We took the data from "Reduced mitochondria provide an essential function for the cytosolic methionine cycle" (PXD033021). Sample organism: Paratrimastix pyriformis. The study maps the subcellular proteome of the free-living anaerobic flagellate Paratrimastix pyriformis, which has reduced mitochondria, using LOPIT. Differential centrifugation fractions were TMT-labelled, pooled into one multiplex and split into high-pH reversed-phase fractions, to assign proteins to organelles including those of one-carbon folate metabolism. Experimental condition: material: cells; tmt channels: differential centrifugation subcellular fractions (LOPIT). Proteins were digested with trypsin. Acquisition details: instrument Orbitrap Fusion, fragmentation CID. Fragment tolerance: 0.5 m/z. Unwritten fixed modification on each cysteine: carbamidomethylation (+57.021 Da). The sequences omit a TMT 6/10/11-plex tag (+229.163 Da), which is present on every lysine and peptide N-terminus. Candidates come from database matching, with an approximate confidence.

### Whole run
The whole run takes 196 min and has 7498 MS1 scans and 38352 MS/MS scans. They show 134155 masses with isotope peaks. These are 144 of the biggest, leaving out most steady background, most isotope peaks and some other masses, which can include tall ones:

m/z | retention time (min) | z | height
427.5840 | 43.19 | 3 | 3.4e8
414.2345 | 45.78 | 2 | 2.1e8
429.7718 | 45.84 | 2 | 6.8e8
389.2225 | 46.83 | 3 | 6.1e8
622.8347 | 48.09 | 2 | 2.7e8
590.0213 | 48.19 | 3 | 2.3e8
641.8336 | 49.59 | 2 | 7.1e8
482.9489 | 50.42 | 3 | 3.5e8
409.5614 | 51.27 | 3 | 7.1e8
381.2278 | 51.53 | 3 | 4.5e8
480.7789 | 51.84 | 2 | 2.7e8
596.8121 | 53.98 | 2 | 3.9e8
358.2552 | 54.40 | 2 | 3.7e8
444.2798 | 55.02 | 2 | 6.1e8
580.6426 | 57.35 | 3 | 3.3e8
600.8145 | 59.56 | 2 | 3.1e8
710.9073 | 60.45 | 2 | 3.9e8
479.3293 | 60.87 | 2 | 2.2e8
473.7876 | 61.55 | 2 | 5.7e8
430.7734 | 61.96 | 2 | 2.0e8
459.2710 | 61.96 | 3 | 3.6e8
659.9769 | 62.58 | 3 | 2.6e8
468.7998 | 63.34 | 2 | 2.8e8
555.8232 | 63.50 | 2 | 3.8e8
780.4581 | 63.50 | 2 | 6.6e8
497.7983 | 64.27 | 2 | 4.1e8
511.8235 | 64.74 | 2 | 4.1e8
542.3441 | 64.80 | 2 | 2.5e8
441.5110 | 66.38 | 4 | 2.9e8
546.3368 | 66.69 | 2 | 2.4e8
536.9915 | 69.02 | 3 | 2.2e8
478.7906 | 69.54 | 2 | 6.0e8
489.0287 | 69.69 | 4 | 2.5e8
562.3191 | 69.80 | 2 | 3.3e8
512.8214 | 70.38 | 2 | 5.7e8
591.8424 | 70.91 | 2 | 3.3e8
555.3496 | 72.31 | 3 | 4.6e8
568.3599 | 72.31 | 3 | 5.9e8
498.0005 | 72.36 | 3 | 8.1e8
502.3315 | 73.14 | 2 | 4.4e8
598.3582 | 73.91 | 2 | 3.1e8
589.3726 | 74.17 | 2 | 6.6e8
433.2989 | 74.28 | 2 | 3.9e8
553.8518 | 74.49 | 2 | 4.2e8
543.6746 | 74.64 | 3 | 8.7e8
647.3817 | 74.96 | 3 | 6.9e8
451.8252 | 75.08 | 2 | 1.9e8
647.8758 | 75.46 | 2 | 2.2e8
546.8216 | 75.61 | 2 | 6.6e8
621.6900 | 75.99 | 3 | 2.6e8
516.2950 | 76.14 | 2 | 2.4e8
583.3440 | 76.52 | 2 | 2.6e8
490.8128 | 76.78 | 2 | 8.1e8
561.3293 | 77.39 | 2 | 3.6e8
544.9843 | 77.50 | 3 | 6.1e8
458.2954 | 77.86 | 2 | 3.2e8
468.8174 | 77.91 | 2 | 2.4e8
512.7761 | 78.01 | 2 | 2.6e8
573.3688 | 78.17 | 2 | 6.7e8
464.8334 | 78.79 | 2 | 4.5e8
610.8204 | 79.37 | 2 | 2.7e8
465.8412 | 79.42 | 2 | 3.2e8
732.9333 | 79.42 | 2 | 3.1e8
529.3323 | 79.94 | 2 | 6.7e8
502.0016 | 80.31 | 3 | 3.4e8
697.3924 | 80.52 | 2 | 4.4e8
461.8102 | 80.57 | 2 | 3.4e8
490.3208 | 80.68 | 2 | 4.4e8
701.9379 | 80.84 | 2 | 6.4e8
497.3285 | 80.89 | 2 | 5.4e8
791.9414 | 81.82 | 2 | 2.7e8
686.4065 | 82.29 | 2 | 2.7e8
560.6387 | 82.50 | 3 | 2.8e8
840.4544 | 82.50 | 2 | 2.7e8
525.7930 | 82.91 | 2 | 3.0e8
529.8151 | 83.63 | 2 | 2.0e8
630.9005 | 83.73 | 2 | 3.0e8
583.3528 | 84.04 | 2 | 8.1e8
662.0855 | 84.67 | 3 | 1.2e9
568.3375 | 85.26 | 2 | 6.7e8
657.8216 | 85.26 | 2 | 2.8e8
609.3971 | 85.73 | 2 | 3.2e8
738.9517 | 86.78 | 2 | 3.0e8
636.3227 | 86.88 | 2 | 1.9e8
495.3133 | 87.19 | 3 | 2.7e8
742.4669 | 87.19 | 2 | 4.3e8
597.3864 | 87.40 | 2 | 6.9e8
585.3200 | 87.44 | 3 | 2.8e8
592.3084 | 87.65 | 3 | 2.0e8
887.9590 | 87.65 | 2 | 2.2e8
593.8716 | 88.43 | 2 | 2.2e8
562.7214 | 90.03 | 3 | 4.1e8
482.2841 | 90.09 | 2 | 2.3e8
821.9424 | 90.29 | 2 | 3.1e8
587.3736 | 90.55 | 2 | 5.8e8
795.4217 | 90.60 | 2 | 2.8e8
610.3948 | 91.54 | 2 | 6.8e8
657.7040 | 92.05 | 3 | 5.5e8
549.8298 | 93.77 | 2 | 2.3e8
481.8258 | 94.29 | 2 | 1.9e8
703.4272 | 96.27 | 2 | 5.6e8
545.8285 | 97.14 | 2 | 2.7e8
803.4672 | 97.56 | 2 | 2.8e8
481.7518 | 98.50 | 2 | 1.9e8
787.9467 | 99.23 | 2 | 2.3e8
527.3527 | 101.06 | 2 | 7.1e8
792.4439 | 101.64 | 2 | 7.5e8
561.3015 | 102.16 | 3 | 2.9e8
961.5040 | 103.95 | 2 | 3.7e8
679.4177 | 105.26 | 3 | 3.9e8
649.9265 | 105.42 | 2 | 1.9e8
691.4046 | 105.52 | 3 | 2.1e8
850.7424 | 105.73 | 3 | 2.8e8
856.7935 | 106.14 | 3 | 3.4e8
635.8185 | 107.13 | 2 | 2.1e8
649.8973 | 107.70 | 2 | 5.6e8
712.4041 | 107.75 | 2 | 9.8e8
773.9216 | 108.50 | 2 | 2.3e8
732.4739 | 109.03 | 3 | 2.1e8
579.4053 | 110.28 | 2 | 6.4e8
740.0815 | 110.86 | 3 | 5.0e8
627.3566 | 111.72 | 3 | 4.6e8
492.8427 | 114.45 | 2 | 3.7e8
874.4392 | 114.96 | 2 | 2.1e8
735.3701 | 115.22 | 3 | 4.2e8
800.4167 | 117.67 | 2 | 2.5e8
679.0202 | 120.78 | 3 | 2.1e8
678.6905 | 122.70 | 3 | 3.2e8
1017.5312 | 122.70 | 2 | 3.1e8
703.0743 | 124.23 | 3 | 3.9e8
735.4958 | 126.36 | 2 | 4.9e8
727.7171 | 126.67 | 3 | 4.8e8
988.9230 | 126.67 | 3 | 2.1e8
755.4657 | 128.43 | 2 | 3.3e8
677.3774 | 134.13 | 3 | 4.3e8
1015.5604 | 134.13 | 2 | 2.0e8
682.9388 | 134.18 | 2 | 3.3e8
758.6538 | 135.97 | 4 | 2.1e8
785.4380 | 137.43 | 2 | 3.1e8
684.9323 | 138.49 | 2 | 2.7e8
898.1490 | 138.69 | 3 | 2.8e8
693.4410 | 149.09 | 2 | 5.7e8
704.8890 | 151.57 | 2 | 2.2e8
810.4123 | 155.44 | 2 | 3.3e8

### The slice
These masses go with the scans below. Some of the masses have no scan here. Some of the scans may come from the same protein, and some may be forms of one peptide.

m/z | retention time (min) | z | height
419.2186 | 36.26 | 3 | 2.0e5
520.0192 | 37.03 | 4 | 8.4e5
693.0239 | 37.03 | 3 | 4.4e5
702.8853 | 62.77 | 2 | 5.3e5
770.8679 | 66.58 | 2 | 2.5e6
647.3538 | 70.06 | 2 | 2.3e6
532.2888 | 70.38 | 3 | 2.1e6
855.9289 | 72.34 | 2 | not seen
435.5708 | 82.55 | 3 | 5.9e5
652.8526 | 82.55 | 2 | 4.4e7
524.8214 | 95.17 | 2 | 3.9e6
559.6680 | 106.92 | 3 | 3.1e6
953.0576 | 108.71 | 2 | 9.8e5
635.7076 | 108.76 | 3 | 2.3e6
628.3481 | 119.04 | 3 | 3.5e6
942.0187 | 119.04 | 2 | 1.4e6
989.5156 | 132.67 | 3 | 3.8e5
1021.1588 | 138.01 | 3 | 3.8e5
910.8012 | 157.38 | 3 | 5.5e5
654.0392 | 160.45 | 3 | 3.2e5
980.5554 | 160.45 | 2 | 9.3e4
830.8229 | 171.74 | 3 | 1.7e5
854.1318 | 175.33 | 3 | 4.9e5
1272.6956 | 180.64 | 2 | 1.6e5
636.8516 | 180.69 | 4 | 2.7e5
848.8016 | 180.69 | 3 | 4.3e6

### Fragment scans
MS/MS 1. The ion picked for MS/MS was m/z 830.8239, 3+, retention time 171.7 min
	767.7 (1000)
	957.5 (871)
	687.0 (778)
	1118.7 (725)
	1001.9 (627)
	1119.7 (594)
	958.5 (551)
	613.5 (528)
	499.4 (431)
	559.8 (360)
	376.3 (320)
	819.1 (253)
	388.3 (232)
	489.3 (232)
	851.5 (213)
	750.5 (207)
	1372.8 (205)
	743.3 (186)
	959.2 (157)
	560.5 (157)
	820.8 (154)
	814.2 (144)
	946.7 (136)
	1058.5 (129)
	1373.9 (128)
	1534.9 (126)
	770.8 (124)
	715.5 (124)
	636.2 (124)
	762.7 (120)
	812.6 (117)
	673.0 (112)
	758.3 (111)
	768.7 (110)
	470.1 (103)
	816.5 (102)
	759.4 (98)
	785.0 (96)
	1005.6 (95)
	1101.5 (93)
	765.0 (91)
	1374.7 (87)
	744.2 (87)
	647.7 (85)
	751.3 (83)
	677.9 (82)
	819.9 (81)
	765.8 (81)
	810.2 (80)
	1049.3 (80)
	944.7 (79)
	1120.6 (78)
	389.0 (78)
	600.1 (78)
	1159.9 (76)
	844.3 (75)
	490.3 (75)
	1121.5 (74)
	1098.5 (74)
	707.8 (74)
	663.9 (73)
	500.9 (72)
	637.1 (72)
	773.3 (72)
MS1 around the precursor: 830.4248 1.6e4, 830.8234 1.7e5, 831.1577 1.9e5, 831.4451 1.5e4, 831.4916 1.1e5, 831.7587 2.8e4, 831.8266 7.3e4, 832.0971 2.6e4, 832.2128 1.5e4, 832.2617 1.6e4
Candidates, best first:
1. VAVPFTLPNGFPAVTNFIK (prob. 0.99)
Source protein: Strictosidine synthase (PAPYR_8090, A0ABQ8UBE0)
What each peak is: {"y1": 376.3, "y2": 489.3, "y3": 636.2, "y4": 750.5, "y5": 851.5, "y8": 1118.7, "y8^2": 559.8, "y12^2": 767.7, "b3": 499.4, "b5": 743.3, "b6": 844.3, "b7": 957.5, "b10^2": 613.5, "b11": 1372.8, "b11^2": 687.0, "b13^2": 770.8, "b14^2": 820.8, "b17^2": 1001.9, "b18^2": 1058.5, "b11-H2O^2": 677.9, "b18-H2O^2": 1049.3, "a5": 715.5, "a6": 816.5, "y2 iso1": 490.3, "b5 iso1": 744.2, "y4 iso1": 751.3, "b7 iso1": 958.5, "y8 iso1": 1119.7, "b11 iso1": 1373.9}

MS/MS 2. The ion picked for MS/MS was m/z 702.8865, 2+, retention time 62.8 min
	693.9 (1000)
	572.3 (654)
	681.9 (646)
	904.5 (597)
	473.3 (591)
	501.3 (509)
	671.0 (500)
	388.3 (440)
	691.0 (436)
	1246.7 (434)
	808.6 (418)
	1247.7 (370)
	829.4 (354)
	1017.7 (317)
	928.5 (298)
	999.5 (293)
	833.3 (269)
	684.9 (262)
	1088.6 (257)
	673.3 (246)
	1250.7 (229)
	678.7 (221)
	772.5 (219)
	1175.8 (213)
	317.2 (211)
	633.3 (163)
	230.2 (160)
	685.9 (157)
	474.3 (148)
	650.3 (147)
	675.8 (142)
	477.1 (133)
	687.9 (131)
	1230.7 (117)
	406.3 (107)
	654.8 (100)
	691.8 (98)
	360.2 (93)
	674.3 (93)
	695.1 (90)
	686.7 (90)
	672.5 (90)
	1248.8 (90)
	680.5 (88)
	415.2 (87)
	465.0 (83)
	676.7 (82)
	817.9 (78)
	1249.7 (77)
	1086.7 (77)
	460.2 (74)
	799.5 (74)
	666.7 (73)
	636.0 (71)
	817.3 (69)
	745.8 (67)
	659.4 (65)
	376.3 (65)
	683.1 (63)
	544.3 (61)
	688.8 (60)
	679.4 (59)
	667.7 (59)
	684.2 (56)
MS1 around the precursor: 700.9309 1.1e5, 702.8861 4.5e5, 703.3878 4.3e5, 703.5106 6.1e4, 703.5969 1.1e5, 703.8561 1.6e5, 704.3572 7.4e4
Candidates, best first:
1. SALAEAGVASGSR (prob. 0.99)
Source protein: REJ domain (PAPYR_7298, A0ABQ8UDE2)
What each peak is: {"y4": 406.3, "y5": 477.1, "y7": 633.3, "y9": 833.3, "y10": 904.5, "y11": 1017.7, "y12": 1088.6, "b1": 317.2, "b2": 388.3, "b3": 501.3, "b4": 572.3, "b6": 772.5, "b7": 829.4, "b8": 928.5, "b9": 999.5, "b10": 1086.7, "b12": 1230.7, "y5-NH3": 460.2, "a2": 360.2, "a3": 473.3, "a4": 544.3, "precursor-H2O^2": 693.9}

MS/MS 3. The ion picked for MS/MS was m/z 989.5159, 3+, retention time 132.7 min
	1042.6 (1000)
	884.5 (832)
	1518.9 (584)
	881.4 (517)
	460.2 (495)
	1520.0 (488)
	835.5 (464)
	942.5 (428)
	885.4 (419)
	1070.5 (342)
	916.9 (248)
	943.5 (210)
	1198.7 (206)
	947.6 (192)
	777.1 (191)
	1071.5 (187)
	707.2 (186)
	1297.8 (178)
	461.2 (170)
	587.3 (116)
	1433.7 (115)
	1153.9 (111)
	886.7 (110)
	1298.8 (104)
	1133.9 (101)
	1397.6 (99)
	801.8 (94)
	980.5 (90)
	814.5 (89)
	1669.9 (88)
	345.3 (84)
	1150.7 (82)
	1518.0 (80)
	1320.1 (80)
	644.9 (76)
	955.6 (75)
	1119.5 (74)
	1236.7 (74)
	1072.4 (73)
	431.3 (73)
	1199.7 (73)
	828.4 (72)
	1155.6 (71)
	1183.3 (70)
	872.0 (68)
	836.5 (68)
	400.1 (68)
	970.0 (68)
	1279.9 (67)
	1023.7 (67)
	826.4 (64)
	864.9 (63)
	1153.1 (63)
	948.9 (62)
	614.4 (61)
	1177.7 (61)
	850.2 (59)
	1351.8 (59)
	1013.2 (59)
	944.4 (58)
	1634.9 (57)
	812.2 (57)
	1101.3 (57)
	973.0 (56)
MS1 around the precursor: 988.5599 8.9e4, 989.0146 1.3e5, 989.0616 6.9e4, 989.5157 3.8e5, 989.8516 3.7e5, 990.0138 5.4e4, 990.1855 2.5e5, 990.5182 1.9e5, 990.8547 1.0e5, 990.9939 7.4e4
Candidates, best first:
1. WVVEAGAPSSQASAVVQWPEAGVAGQR (prob. 0.90)
Source protein: REJ domain (PAPYR_7298, A0ABQ8UDE2)
What each peak is: {"y4": 431.3, "y6": 587.3, "y9": 884.5, "y10": 1070.5, "y11": 1198.7, "y12": 1297.8, "y20^2": 1013.2, "b3": 614.4, "b5": 814.5, "b7": 942.5, "b12^2": 707.2, "b15": 1669.9, "b15^2": 835.5, "b17^2": 948.9, "y19-H2O^2": 955.6, "b14-H2O^2": 777.1, "b15-H2O^2": 826.4, "y9 iso1": 885.4, "b7 iso1": 943.5, "y10 iso1": 1071.5, "y11 iso1": 1199.7, "y12 iso1": 1298.8}

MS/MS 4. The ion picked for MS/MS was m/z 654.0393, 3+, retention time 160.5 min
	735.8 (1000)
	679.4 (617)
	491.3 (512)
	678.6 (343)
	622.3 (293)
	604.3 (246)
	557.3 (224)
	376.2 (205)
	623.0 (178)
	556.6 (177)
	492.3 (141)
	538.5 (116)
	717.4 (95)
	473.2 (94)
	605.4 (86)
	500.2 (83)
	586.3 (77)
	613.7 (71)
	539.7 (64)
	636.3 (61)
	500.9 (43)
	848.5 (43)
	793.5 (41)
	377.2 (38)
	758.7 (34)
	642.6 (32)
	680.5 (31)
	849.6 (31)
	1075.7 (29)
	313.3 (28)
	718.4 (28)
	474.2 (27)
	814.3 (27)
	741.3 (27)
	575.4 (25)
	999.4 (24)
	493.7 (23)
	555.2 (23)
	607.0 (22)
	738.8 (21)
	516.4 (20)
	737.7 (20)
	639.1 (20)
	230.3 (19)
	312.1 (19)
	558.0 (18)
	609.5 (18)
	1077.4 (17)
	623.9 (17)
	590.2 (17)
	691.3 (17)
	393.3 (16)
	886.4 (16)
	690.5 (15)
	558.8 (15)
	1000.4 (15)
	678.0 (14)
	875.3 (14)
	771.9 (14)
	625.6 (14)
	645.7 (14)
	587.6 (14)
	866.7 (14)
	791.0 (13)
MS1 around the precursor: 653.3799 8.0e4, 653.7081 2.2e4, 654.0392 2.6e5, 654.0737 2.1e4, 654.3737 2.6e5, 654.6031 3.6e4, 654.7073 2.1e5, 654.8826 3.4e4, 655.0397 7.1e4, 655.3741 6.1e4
Candidates, best first:
1. CNAPVDLLMLLDK (prob. 0.99)
Source protein: VWFA domain-containing protein (PAPYR_2428, A0ABQ8UX80)
What each peak is: {"y1": 376.2, "y2": 491.3, "y3": 604.3, "y4": 717.4, "y5": 848.5, "b3": 575.4, "b6": 886.4, "b7": 999.4, "b7^2": 500.2, "b8^2": 556.6, "b9^2": 622.3, "b10^2": 678.6, "b11^2": 735.8, "y2-H2O": 473.2, "y1 iso1": 377.2, "y2 iso1": 492.3, "y3 iso1": 605.4, "y4 iso1": 718.4, "y5 iso1": 849.6, "b7 iso1": 1000.4}

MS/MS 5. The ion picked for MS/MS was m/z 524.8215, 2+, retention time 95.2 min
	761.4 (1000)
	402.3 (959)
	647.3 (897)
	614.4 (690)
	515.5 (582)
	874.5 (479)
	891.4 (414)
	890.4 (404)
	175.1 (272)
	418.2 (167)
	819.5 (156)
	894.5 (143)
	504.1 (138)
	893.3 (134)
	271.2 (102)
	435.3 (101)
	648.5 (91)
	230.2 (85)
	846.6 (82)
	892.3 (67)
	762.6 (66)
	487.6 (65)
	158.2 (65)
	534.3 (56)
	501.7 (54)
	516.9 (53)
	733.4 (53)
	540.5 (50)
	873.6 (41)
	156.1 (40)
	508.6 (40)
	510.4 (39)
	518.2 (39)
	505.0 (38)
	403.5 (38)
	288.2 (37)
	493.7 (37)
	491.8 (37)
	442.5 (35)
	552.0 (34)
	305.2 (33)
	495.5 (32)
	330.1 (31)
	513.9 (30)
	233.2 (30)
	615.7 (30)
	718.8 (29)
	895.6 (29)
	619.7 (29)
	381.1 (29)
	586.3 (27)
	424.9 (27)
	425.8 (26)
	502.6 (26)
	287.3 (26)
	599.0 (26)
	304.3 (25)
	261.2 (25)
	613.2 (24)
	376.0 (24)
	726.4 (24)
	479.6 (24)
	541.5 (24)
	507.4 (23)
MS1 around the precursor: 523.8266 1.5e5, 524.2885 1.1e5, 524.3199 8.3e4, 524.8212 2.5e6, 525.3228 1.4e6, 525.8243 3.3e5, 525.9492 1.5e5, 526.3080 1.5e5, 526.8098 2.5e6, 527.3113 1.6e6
Candidates, best first:
1. GLDVFLR (prob. 0.55)
2. GDLVFLR (prob. 0.25)
3. another sequence or form (prob. 0.20)
The peaks leave doubt about the order of one residue pair.
Source protein: 18S rRNA biogenesis protein (PAPYR_6717, A0ABQ8UEM5), if the peptide is right
What each peak is (best match): {"y1": 175.1, "y2": 288.2, "y3": 435.3, "y4": 534.3, "b1": 287.3, "b4": 614.4, "b5": 761.4, "b6": 874.5, "y1-NH3": 158.2, "y2-NH3": 271.2, "y3-NH3": 418.2, "a5": 733.4, "a6": 846.6}

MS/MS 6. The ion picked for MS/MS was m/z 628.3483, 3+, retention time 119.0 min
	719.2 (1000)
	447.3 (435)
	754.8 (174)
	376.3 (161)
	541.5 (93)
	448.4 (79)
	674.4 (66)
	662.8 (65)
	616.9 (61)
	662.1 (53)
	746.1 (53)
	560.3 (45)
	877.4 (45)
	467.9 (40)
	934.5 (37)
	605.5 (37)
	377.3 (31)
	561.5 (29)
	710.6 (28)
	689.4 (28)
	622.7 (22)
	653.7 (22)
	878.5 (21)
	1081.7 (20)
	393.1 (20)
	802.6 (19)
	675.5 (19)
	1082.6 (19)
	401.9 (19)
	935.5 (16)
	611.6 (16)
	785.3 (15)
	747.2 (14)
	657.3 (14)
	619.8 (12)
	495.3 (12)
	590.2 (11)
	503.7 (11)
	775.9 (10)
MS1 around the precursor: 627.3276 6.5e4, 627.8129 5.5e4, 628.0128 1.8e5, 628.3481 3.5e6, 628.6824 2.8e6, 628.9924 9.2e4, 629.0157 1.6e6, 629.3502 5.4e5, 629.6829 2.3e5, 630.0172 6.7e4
Candidates, best first:
1. LSCVGMGFQNLAK (prob. 0.99)
Source protein: 18S rRNA biogenesis protein (PAPYR_6717, A0ABQ8UEM5)
What each peak is: {"y1": 376.3, "y2": 447.3, "y3": 560.3, "y4": 674.4, "b4": 689.4, "b6": 877.4, "b7": 934.5, "b7^2": 467.9, "b8^2": 541.5, "b9^2": 605.5, "b11^2": 719.2, "b12^2": 754.8, "precursor-H2O^3": 622.7, "y1 iso1": 377.3, "y2 iso1": 448.4, "y4 iso1": 675.5, "b6 iso1": 878.5, "b7 iso1": 935.5}

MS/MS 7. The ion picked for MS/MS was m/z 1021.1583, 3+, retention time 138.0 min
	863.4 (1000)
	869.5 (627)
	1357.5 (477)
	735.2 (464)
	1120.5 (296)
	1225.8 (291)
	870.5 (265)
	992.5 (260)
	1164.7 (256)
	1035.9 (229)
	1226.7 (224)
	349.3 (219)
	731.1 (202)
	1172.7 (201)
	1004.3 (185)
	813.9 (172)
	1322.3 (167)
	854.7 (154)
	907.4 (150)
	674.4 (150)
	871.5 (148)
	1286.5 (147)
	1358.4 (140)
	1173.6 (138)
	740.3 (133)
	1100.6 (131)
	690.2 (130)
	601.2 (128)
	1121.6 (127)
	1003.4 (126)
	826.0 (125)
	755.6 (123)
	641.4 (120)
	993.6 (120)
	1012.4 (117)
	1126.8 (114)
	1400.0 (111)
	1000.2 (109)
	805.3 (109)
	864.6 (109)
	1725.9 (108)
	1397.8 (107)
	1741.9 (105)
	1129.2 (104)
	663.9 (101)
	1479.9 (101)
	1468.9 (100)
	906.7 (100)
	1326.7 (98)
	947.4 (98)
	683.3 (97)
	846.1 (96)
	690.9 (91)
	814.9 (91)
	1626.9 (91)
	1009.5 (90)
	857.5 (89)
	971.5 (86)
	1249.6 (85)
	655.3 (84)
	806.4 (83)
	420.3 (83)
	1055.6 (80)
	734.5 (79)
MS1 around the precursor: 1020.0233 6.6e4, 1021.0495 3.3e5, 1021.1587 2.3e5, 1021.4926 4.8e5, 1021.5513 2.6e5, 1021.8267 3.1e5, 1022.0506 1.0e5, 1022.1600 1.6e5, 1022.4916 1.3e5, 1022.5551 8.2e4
Candidates, best first:
1. VSGQPEDLAVTAACLAEGAEGADEAASSR (prob. 0.99)
Source protein: REJ domain (PAPYR_7298, A0ABQ8UDE2)
What each peak is: {"y3": 349.3, "y4": 420.3, "y8": 806.4, "y9": 863.4, "y10": 992.5, "y12": 1120.5, "y13": 1249.6, "y21^2": 1004.3, "b8": 1055.6, "b10": 1225.8, "b11": 1326.7, "b12": 1397.8, "b13": 1468.9, "b15": 1741.9, "b17^2": 971.5, "b18^2": 1000.2, "b19^2": 1035.9, "b26^2": 1357.5, "y7 or b13^2": 735.2, "y9 iso1": 864.6, "y10 iso1": 993.6, "y12 iso1": 1121.6, "b10 iso1": 1226.7}

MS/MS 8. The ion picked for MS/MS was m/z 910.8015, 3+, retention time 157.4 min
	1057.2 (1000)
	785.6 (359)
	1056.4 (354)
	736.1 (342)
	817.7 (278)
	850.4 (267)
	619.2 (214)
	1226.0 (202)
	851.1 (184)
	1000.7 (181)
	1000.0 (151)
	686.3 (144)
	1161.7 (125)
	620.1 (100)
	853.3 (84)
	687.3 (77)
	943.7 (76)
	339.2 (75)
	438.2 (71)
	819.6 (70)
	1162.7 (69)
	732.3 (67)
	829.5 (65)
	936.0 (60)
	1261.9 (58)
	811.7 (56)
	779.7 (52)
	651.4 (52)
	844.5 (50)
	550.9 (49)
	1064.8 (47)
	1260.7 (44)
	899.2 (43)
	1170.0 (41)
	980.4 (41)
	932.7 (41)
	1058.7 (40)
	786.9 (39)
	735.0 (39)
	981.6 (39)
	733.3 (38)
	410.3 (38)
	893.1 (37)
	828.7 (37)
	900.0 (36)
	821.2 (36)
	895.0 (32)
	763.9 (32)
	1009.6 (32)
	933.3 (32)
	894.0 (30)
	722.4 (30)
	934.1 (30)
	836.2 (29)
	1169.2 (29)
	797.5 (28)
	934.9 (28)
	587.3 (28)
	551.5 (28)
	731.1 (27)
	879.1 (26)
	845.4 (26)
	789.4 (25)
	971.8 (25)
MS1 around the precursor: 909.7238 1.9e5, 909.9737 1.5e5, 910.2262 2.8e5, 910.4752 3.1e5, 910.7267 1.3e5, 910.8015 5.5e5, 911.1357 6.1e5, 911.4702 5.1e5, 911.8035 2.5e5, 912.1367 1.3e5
Candidates, best first: no confident match

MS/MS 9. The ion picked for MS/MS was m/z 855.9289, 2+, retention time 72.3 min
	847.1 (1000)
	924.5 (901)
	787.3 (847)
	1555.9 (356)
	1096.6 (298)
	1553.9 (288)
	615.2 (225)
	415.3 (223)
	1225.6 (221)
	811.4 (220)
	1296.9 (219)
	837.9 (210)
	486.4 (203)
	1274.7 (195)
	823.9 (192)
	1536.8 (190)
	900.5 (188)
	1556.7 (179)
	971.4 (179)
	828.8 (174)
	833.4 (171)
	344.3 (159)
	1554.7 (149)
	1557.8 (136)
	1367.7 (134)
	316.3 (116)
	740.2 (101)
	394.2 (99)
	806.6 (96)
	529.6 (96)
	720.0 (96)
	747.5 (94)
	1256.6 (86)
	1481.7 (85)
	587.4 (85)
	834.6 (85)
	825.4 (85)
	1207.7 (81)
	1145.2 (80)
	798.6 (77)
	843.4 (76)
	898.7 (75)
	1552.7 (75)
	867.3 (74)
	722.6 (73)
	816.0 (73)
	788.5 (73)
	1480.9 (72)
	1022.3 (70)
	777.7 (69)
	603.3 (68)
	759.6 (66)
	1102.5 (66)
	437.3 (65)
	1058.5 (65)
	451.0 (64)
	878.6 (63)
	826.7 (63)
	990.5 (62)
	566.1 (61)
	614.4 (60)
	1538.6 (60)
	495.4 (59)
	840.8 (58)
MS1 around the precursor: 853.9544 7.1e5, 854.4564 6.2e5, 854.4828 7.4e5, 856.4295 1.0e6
Candidates, best first:
1. NAAEGDLASSEVYR (prob. 0.99)
Source protein: Uncharacterized protein (PAPYR_4986, A0ABQ8UMG0)
What each peak is: {"y3": 437.3, "y4": 566.1, "y6": 740.2, "y7": 811.4, "y8": 924.5, "y10": 1096.6, "y11": 1225.6, "y13": 1367.7, "b1": 344.3, "b2": 415.3, "b3": 486.4, "b4": 615.2, "b6": 787.3, "b7": 900.5, "b8": 971.4, "b9": 1058.5, "b11": 1274.7, "b13": 1536.8, "y9-NH3": 1022.3, "b11-H2O": 1256.6, "a1": 316.3, "a4": 587.4, "precursor-H2O^2": 847.1, "b6 iso1": 788.5}

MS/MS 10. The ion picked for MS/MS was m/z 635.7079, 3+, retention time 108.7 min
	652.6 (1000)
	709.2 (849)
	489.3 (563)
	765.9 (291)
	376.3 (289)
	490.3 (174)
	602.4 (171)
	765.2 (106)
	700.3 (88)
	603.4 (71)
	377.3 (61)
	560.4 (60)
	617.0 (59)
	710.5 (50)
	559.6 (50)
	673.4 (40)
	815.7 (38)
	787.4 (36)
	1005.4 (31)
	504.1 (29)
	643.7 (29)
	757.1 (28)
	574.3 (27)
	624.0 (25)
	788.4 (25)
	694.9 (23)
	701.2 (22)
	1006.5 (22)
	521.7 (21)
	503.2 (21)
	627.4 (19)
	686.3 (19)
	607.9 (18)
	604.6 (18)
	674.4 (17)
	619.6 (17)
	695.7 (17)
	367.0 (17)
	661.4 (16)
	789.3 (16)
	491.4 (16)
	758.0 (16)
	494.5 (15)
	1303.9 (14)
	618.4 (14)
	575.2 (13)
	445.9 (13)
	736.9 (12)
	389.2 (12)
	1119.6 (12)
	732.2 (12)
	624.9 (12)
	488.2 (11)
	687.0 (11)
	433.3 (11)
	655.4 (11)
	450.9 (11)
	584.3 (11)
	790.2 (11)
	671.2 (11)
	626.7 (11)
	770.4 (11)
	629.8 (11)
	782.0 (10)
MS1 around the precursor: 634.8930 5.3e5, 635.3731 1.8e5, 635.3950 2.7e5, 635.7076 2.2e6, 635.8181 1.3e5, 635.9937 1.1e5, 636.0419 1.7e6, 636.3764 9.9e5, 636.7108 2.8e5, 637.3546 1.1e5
Candidates, best first:
1. SGSISQTDLNAIIK (prob. 0.99)
Source protein: VWFA domain-containing protein (PAPYR_2428, A0ABQ8UX80)
What each peak is: {"y1": 376.3, "y2": 489.3, "y3": 602.4, "y4": 673.4, "y5": 787.4, "b4": 574.3, "b8": 1005.4, "b8^2": 503.2, "b10^2": 617.0, "b11^2": 652.6, "b12^2": 709.2, "b13^2": 765.9, "b12-H2O^2 or b12-NH3^2": 700.3, "y1 iso1": 377.3, "y2 iso1": 490.3, "b4 iso1": 575.2, "y3 iso1": 603.4, "y4 iso1": 674.4, "b8 iso1": 1006.5}

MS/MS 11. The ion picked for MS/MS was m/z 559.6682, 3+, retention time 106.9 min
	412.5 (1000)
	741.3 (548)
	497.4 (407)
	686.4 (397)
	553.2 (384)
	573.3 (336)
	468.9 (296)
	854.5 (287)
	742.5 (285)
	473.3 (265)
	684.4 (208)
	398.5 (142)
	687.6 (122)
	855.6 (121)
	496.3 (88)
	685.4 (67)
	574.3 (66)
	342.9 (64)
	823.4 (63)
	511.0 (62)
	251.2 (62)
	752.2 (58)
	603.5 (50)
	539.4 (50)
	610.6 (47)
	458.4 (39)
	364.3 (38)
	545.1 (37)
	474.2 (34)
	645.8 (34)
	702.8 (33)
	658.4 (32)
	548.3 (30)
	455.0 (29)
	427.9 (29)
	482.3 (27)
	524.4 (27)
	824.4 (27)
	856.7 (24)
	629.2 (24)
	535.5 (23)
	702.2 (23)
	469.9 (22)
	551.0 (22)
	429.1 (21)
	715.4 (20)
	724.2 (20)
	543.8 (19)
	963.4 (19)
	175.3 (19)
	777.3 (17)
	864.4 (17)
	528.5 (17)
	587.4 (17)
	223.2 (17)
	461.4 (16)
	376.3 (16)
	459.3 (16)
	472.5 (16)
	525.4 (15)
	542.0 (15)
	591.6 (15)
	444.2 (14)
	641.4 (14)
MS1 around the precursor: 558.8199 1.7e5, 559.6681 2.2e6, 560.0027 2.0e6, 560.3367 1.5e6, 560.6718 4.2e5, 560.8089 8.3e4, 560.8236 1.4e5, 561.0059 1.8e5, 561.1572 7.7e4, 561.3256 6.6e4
Candidates, best first:
1. TLEIHLGPEALVR (prob. 0.99)
Source protein: Golgin subfamily A member 7/ERF4 domain-containing protein (PAPYR_5346, A0ABQ8UKR8)
What each peak is: {"y4": 458.4, "y6": 684.4, "y6^2": 342.9, "y7": 741.3, "y8": 854.5, "y8^2": 427.9, "y9^2": 496.3, "y10^2": 553.2, "b3": 573.3, "b4": 686.4, "b5": 823.4, "b5^2": 412.5, "b6^2": 468.9, "b7^2": 497.4, "b10^2": 645.8, "a4": 658.4, "y4 iso1": 459.3, "b3 iso1": 574.3, "y6 iso1": 685.4, "b4 iso1": 687.6, "y7 iso1": 742.5, "b5 iso1": 824.4, "y8 iso1": 855.6}

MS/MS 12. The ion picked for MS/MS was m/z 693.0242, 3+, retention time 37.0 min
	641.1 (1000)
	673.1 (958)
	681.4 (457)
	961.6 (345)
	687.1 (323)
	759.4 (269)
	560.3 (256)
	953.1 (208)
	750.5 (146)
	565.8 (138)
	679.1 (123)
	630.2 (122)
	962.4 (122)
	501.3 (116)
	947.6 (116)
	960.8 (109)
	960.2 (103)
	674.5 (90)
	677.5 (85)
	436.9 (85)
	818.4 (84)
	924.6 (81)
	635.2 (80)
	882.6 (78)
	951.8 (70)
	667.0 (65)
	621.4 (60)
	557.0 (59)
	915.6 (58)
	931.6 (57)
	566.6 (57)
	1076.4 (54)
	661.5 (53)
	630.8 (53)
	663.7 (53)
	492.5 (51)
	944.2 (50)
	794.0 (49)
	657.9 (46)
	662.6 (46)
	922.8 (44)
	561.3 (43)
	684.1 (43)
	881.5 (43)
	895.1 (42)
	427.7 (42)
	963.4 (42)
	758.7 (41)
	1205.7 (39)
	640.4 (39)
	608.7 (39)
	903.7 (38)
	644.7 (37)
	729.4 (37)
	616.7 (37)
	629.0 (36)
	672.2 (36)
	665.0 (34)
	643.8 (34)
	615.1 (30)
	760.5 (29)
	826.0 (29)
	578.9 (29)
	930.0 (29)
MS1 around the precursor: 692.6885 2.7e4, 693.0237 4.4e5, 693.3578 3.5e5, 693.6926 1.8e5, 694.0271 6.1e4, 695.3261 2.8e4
Candidates, best first:
1. SGADEEEEESKRPR (prob. 0.90)
Source protein: Pre-mRNA-splicing factor SYF2 (PAPYR_4133, A0ABQ8UQC1)
What each peak is: {"y5^2": 436.9, "y7^2": 565.8, "y8^2": 630.2, "y10^2": 759.4, "b4": 560.3, "b6": 818.4, "b7": 947.6, "b8": 1076.4, "b9": 1205.7, "b12^2": 903.7, "y10-H2O^2": 750.5, "precursor-H2O^3": 687.1, "b4 iso1": 561.3}

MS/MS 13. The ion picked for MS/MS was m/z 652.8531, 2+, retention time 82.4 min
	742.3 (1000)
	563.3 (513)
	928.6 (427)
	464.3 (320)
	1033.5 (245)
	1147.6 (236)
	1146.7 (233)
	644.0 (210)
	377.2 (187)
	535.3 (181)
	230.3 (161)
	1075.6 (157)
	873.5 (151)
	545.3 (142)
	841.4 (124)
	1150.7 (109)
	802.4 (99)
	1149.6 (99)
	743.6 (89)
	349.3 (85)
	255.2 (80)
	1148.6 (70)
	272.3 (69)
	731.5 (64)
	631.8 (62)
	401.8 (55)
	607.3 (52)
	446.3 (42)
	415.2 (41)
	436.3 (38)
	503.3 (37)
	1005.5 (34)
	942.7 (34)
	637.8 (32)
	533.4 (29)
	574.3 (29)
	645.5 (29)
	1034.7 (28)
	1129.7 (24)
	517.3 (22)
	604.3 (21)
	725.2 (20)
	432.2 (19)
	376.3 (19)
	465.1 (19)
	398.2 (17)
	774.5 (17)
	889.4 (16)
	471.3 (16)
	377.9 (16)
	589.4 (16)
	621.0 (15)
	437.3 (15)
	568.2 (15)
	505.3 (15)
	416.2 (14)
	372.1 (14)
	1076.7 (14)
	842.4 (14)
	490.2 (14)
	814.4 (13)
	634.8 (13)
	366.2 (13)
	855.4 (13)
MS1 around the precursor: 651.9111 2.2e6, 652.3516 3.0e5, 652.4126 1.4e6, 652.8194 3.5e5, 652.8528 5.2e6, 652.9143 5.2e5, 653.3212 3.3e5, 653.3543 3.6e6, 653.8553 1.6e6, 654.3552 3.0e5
Candidates, best first:
1. FSVPAAACPR (prob. 0.99)
Source protein: Uncharacterized protein (PAPYR_4246, A0ABQ8UKW3)
What each peak is: {"y2": 272.3, "y3": 432.2, "y4": 503.3, "y5": 574.3, "y6": 645.5, "y7": 742.3, "y8": 841.4, "y9": 928.6, "b1": 377.2, "b2": 464.3, "b3": 563.3, "b5": 731.5, "b6": 802.4, "b7": 873.5, "b8": 1033.5, "y2-NH3": 255.2, "y3-NH3": 415.2, "b2-H2O": 446.3, "b3-H2O": 545.3, "a1": 349.3, "a2": 436.3, "a3": 535.3, "a8": 1005.5, "precursor-H2O^2": 644.0, "y3-NH3 iso1": 416.2, "b2 iso1": 465.1, "y8 iso1": 842.4, "b8 iso1": 1034.7}

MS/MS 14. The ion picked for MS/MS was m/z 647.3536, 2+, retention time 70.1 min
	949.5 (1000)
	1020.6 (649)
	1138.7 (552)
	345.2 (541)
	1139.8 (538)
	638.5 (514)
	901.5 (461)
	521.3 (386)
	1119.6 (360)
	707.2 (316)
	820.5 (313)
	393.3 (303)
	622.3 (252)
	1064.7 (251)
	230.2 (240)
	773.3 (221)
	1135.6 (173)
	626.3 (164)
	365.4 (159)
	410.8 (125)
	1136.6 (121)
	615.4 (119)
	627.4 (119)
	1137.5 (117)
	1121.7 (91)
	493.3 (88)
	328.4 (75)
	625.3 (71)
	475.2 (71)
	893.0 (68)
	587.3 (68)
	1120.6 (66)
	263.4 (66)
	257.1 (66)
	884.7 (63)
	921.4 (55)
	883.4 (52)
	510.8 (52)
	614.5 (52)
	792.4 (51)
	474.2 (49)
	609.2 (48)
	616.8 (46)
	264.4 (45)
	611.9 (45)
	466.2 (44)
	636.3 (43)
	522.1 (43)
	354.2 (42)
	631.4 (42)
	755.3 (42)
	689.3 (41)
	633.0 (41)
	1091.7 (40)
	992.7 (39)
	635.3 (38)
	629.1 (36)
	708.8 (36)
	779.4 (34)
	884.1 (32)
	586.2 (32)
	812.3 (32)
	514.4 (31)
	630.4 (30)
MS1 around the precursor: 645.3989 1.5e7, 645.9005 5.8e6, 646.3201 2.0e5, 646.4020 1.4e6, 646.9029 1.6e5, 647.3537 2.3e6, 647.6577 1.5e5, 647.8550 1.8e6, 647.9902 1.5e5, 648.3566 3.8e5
Candidates, best first:
1. YQEGLEAVR (prob. 0.99)
Source protein: Pre-mRNA-splicing factor SYF2 (PAPYR_4133, A0ABQ8UQC1)
What each peak is: {"y3": 345.2, "y4": 474.2, "y5": 587.3, "y7": 773.3, "y8": 901.5, "b1": 393.3, "b2": 521.3, "b4": 707.2, "b5": 820.5, "b6": 949.5, "b7": 1020.6, "b8": 1119.6, "y2-NH3": 257.1, "y6-H2O": 626.3, "y8-H2O": 883.4, "b4-H2O": 689.3, "a1": 365.4, "a2": 493.3, "a3": 622.3, "precursor-H2O^2": 638.5, "b2 iso1": 522.1, "b8 iso1": 1120.6}

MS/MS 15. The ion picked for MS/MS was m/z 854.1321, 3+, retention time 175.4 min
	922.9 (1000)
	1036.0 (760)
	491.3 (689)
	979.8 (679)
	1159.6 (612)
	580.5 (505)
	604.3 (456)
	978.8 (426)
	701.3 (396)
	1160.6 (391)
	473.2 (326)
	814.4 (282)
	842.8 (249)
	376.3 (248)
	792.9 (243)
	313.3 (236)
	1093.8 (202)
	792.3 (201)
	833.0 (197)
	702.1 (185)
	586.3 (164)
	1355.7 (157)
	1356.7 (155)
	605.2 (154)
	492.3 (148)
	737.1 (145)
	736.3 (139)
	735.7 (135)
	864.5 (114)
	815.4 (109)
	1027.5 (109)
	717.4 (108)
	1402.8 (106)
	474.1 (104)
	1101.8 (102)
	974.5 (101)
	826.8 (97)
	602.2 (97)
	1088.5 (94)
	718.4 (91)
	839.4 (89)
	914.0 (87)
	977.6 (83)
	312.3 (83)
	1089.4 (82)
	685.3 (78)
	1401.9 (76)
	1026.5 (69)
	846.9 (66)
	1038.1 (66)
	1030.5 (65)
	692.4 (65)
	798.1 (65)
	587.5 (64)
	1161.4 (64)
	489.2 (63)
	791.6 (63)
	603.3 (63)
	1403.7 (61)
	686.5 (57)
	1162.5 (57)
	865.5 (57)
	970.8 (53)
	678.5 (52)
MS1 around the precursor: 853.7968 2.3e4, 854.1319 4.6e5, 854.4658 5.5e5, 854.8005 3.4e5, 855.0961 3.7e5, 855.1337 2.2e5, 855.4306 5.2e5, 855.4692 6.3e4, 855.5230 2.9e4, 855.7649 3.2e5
Relative to scan 4, this peptide measures about 600.28 Da heavier. Shared peaks include scan 4's y1, y2, y3 and y4. Shifted by that mass, divided by the ion's charge: that scan's b9^2 to 922.9 (b14^2 here), b10^2 to 978.8 (b15^2 here), b11^2 to 1036.0 (b16^2 here).
Candidates, best first:
1. EDQVLCNAPVDLLM[Oxidation]LLDK (prob. 0.99)
Source protein: VWFA domain-containing protein (PAPYR_2428, A0ABQ8UX80)
What each peak is: {"y1": 376.3, "y2": 491.3, "y3": 604.3, "y4": 717.4, "y5": 864.5, "y6": 977.6, "y6^2": 489.2, "y10": 1401.9, "y11^2": 737.1, "y17^2": 1101.8, "b3": 602.2, "b4": 701.3, "b5": 814.4, "b6": 974.5, "b7": 1088.5, "b8": 1159.6, "b8^2": 580.5, "b10": 1355.7, "b10^2": 678.5, "b11^2": 736.3, "b12^2": 792.3, "b14^2": 922.9, "b15^2": 978.8, "b16^2": 1036.0, "y2-H2O": 473.2, "y3-H2O": 586.3, "y10-H2O^2": 692.4, "b16-H2O^2": 1026.5, "y2 iso1": 492.3, "y3-H2O iso1": 587.5, "y3 iso1": 605.2, "b5 iso1": 815.4, "y5 iso1": 865.5, "b7 iso1": 1089.4, "b8 iso1": 1160.6, "b10 iso1": 1356.7}

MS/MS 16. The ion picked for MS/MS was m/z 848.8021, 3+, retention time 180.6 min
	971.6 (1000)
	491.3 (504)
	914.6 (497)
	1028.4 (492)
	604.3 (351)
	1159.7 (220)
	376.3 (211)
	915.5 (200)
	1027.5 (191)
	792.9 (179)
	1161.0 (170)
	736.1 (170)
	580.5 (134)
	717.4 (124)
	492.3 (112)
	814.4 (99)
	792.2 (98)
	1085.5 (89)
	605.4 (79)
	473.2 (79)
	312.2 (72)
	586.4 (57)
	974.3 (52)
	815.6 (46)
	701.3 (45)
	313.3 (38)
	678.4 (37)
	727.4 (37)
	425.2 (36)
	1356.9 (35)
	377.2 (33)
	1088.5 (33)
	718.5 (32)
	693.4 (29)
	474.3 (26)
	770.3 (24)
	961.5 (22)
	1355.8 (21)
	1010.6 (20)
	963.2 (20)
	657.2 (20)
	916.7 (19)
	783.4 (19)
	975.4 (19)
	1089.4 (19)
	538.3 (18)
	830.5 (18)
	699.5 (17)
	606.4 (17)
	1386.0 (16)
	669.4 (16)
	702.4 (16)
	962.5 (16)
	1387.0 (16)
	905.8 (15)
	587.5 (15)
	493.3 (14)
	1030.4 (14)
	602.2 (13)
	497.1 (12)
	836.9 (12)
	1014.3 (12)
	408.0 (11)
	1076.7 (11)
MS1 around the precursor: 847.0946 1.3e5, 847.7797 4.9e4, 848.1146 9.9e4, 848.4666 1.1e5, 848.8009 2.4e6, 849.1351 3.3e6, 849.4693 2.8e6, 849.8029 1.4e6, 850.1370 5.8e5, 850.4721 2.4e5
Compared with scan 15, the neutral mass is about 15.99 Da lighter. The peaks in common include that scan's b10, b10^2, b11^2, b12^2, y1, y2, y3 and y4. Shifted by that mass, divided by the ion's charge: scan 15's b14^2 to 914.6, y6 to 961.5.
Candidates, best first:
1. EDQVLCNAPVDLLMLLDK (prob. 0.99)
Source protein: VWFA domain-containing protein (PAPYR_2428, A0ABQ8UX80)
What each peak is: {"y1": 376.3, "y2": 491.3, "y3": 604.3, "y4": 717.4, "y5^2": 425.2, "y6": 961.5, "y10^2": 693.4, "b4": 701.3, "b5": 814.4, "b6": 974.3, "b7": 1088.5, "b8": 1159.7, "b8^2": 580.5, "b10": 1355.8, "b10^2": 678.4, "b11^2": 736.1, "b12^2": 792.2, "b14^2": 914.6, "b17^2": 1085.5, "y2-H2O": 473.2, "y3-H2O": 586.4, "y1 iso1": 377.2, "y2 iso1": 492.3, "y3-H2O iso1": 587.5, "y3 iso1": 605.4, "b4 iso1": 702.4, "y4 iso1": 718.5, "b5 iso1": 815.6, "y6 iso1": 962.5, "b6 iso1": 975.4, "b7 iso1": 1089.4}

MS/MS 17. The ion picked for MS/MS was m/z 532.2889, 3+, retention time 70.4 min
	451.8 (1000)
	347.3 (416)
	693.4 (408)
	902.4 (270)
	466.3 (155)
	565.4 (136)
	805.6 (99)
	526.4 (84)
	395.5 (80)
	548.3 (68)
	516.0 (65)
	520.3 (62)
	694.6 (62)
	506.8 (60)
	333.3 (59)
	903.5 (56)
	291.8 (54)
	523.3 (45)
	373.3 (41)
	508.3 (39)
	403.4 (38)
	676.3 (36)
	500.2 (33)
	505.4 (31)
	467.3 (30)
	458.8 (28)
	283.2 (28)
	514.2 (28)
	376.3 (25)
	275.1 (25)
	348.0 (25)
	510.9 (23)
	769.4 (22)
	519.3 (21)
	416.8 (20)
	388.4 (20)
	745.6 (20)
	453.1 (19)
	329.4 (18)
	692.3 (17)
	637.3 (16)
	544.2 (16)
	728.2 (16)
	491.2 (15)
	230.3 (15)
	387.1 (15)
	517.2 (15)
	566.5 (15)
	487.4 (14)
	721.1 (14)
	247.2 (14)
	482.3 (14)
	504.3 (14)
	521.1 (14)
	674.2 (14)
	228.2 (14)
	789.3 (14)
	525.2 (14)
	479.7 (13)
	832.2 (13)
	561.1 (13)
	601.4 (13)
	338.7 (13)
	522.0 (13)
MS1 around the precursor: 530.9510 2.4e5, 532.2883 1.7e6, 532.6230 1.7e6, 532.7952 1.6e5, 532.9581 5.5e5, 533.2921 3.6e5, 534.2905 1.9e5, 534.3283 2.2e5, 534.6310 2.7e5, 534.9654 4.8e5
Candidates, best first:
1. VHVQPPAEFGER (prob. 0.99)
Source protein: Pre-mRNA-splicing factor SYF2 (PAPYR_4133, A0ABQ8UQC1)
What each peak is: {"y4": 508.3, "y7": 805.6, "y7^2": 403.4, "y8": 902.4, "y8^2": 451.8, "y9^2": 516.0, "b2": 466.3, "b3^2": 283.2, "b4": 693.4, "b4^2": 347.3, "b5^2": 395.5, "y9-H2O^2": 506.8, "b3 or y10^2": 565.4, "precursor-H2O^3": 526.4, "b2 iso1": 467.3, "b4 iso1": 694.6, "y8 iso1": 903.5}

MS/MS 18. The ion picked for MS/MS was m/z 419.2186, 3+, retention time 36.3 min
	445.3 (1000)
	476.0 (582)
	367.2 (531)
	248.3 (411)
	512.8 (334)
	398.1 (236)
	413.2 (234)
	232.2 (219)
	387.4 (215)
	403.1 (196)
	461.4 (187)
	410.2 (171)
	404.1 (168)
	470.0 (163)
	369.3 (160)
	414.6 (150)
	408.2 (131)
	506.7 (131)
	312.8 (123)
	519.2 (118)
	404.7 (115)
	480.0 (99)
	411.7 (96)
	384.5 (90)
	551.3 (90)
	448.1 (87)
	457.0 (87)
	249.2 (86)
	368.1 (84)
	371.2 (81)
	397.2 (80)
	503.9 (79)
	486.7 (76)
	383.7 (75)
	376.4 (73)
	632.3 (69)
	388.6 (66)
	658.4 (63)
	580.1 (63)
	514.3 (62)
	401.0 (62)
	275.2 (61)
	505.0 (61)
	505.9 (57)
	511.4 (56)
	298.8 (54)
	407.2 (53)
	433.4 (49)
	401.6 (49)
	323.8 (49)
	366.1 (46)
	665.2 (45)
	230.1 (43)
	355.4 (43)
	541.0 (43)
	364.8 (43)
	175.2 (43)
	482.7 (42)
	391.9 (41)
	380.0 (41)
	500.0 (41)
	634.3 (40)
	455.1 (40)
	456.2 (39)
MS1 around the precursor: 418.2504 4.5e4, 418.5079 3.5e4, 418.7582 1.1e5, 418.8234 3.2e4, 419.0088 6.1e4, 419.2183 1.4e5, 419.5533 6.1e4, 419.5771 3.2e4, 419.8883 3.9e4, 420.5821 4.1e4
Candidates, best first:
1. HPCLATDGR (prob. 0.95)
Source protein: Uncharacterized protein (PAPYR_4986, A0ABQ8UMG0)
What each peak is: {"y1": 175.2, "y2": 232.2, "y4": 448.1, "y5": 519.2, "y6": 632.3, "y7^2": 397.2, "y8^2": 445.3, "b1": 367.2, "b3^2": 312.8, "b4^2": 369.3, "b5^2": 404.7, "b7^2": 512.8, "precursor-H2O^3": 413.2, "b1 iso1": 368.1}

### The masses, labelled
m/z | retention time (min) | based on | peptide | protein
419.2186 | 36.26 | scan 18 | HPCLATDGR | Uncharacterized protein (A0ABQ8UMG0)
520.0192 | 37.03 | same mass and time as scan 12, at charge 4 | SGADEEEEESKRPR | Pre-mRNA-splicing factor SYF2 (A0ABQ8UQC1)
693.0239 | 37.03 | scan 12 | SGADEEEEESKRPR | Pre-mRNA-splicing factor SYF2 (A0ABQ8UQC1)
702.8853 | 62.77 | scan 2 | SALAEAGVASGSR | REJ domain (A0ABQ8UDE2)
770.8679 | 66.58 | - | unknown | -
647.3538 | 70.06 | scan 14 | YQEGLEAVR | Pre-mRNA-splicing factor SYF2 (A0ABQ8UQC1)
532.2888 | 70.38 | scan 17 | VHVQPPAEFGER | Pre-mRNA-splicing factor SYF2 (A0ABQ8UQC1)
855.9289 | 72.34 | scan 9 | NAAEGDLASSEVYR | Uncharacterized protein (A0ABQ8UMG0)
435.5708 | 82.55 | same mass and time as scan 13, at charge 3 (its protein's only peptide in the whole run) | FSVPAAACPR | Uncharacterized protein (A0ABQ8UKW3) (rests on one peptide)
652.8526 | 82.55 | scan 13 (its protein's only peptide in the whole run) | FSVPAAACPR | Uncharacterized protein (A0ABQ8UKW3) (rests on one peptide)
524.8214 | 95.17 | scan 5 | GLDVFLR (uncertain) | 18S rRNA biogenesis protein (A0ABQ8UEM5), if the peptide is right
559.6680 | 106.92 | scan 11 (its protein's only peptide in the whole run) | TLEIHLGPEALVR | Golgin subfamily A member 7/ERF4 domain-containing protein (A0ABQ8UKR8) (rests on one peptide)
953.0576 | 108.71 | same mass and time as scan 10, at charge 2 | SGSISQTDLNAIIK | VWFA domain-containing protein (A0ABQ8UX80)
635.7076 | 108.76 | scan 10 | SGSISQTDLNAIIK | VWFA domain-containing protein (A0ABQ8UX80)
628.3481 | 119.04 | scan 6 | LSCVGMGFQNLAK | 18S rRNA biogenesis protein (A0ABQ8UEM5)
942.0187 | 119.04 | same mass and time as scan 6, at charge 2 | LSCVGMGFQNLAK | 18S rRNA biogenesis protein (A0ABQ8UEM5)
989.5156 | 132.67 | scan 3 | WVVEAGAPSSQASAVVQWPEAGVAGQR | REJ domain (A0ABQ8UDE2)
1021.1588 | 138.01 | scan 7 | VSGQPEDLAVTAACLAEGAEGADEAASSR | REJ domain (A0ABQ8UDE2)
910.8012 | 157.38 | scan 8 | unknown | -
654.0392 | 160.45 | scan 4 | CNAPVDLLMLLDK | VWFA domain-containing protein (A0ABQ8UX80)
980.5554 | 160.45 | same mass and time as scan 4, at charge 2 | CNAPVDLLMLLDK | VWFA domain-containing protein (A0ABQ8UX80)
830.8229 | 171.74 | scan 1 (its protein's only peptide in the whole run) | VAVPFTLPNGFPAVTNFIK | Strictosidine synthase (A0ABQ8UBE0) (rests on one peptide)
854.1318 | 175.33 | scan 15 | EDQVLCNAPVDLLM[Oxidation]LLDK | VWFA domain-containing protein (A0ABQ8UX80)
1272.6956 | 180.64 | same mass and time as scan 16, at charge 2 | EDQVLCNAPVDLLMLLDK | VWFA domain-containing protein (A0ABQ8UX80)
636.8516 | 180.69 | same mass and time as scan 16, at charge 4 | EDQVLCNAPVDLLMLLDK | VWFA domain-containing protein (A0ABQ8UX80)
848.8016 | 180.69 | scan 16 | EDQVLCNAPVDLLMLLDK | VWFA domain-containing protein (A0ABQ8UX80)

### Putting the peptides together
- Scans 2, 3 and 7: 3 peptides of REJ domain (PAPYR_7298, A0ABQ8UDE2). These scans cover residues 2844-2872, 3827-3853 and 5047-5059 of its 6100 residues.
- Scans 4, 10, 15 and 16: 3 peptides of VWFA domain-containing protein (PAPYR_2428, A0ABQ8UX80). These scans cover residues 32-63 of its 404 residues.
- Scans 9 and 18: 2 peptides of Uncharacterized protein (PAPYR_4986, A0ABQ8UMG0). These scans cover residues 497-505 and 702-715 of its 930 residues.
- Scans 12, 14 and 17: 3 peptides of Pre-mRNA-splicing factor SYF2 (PAPYR_4133, A0ABQ8UQC1). These scans cover residues 27-35, 72-85 and 253-264 of its 326 residues.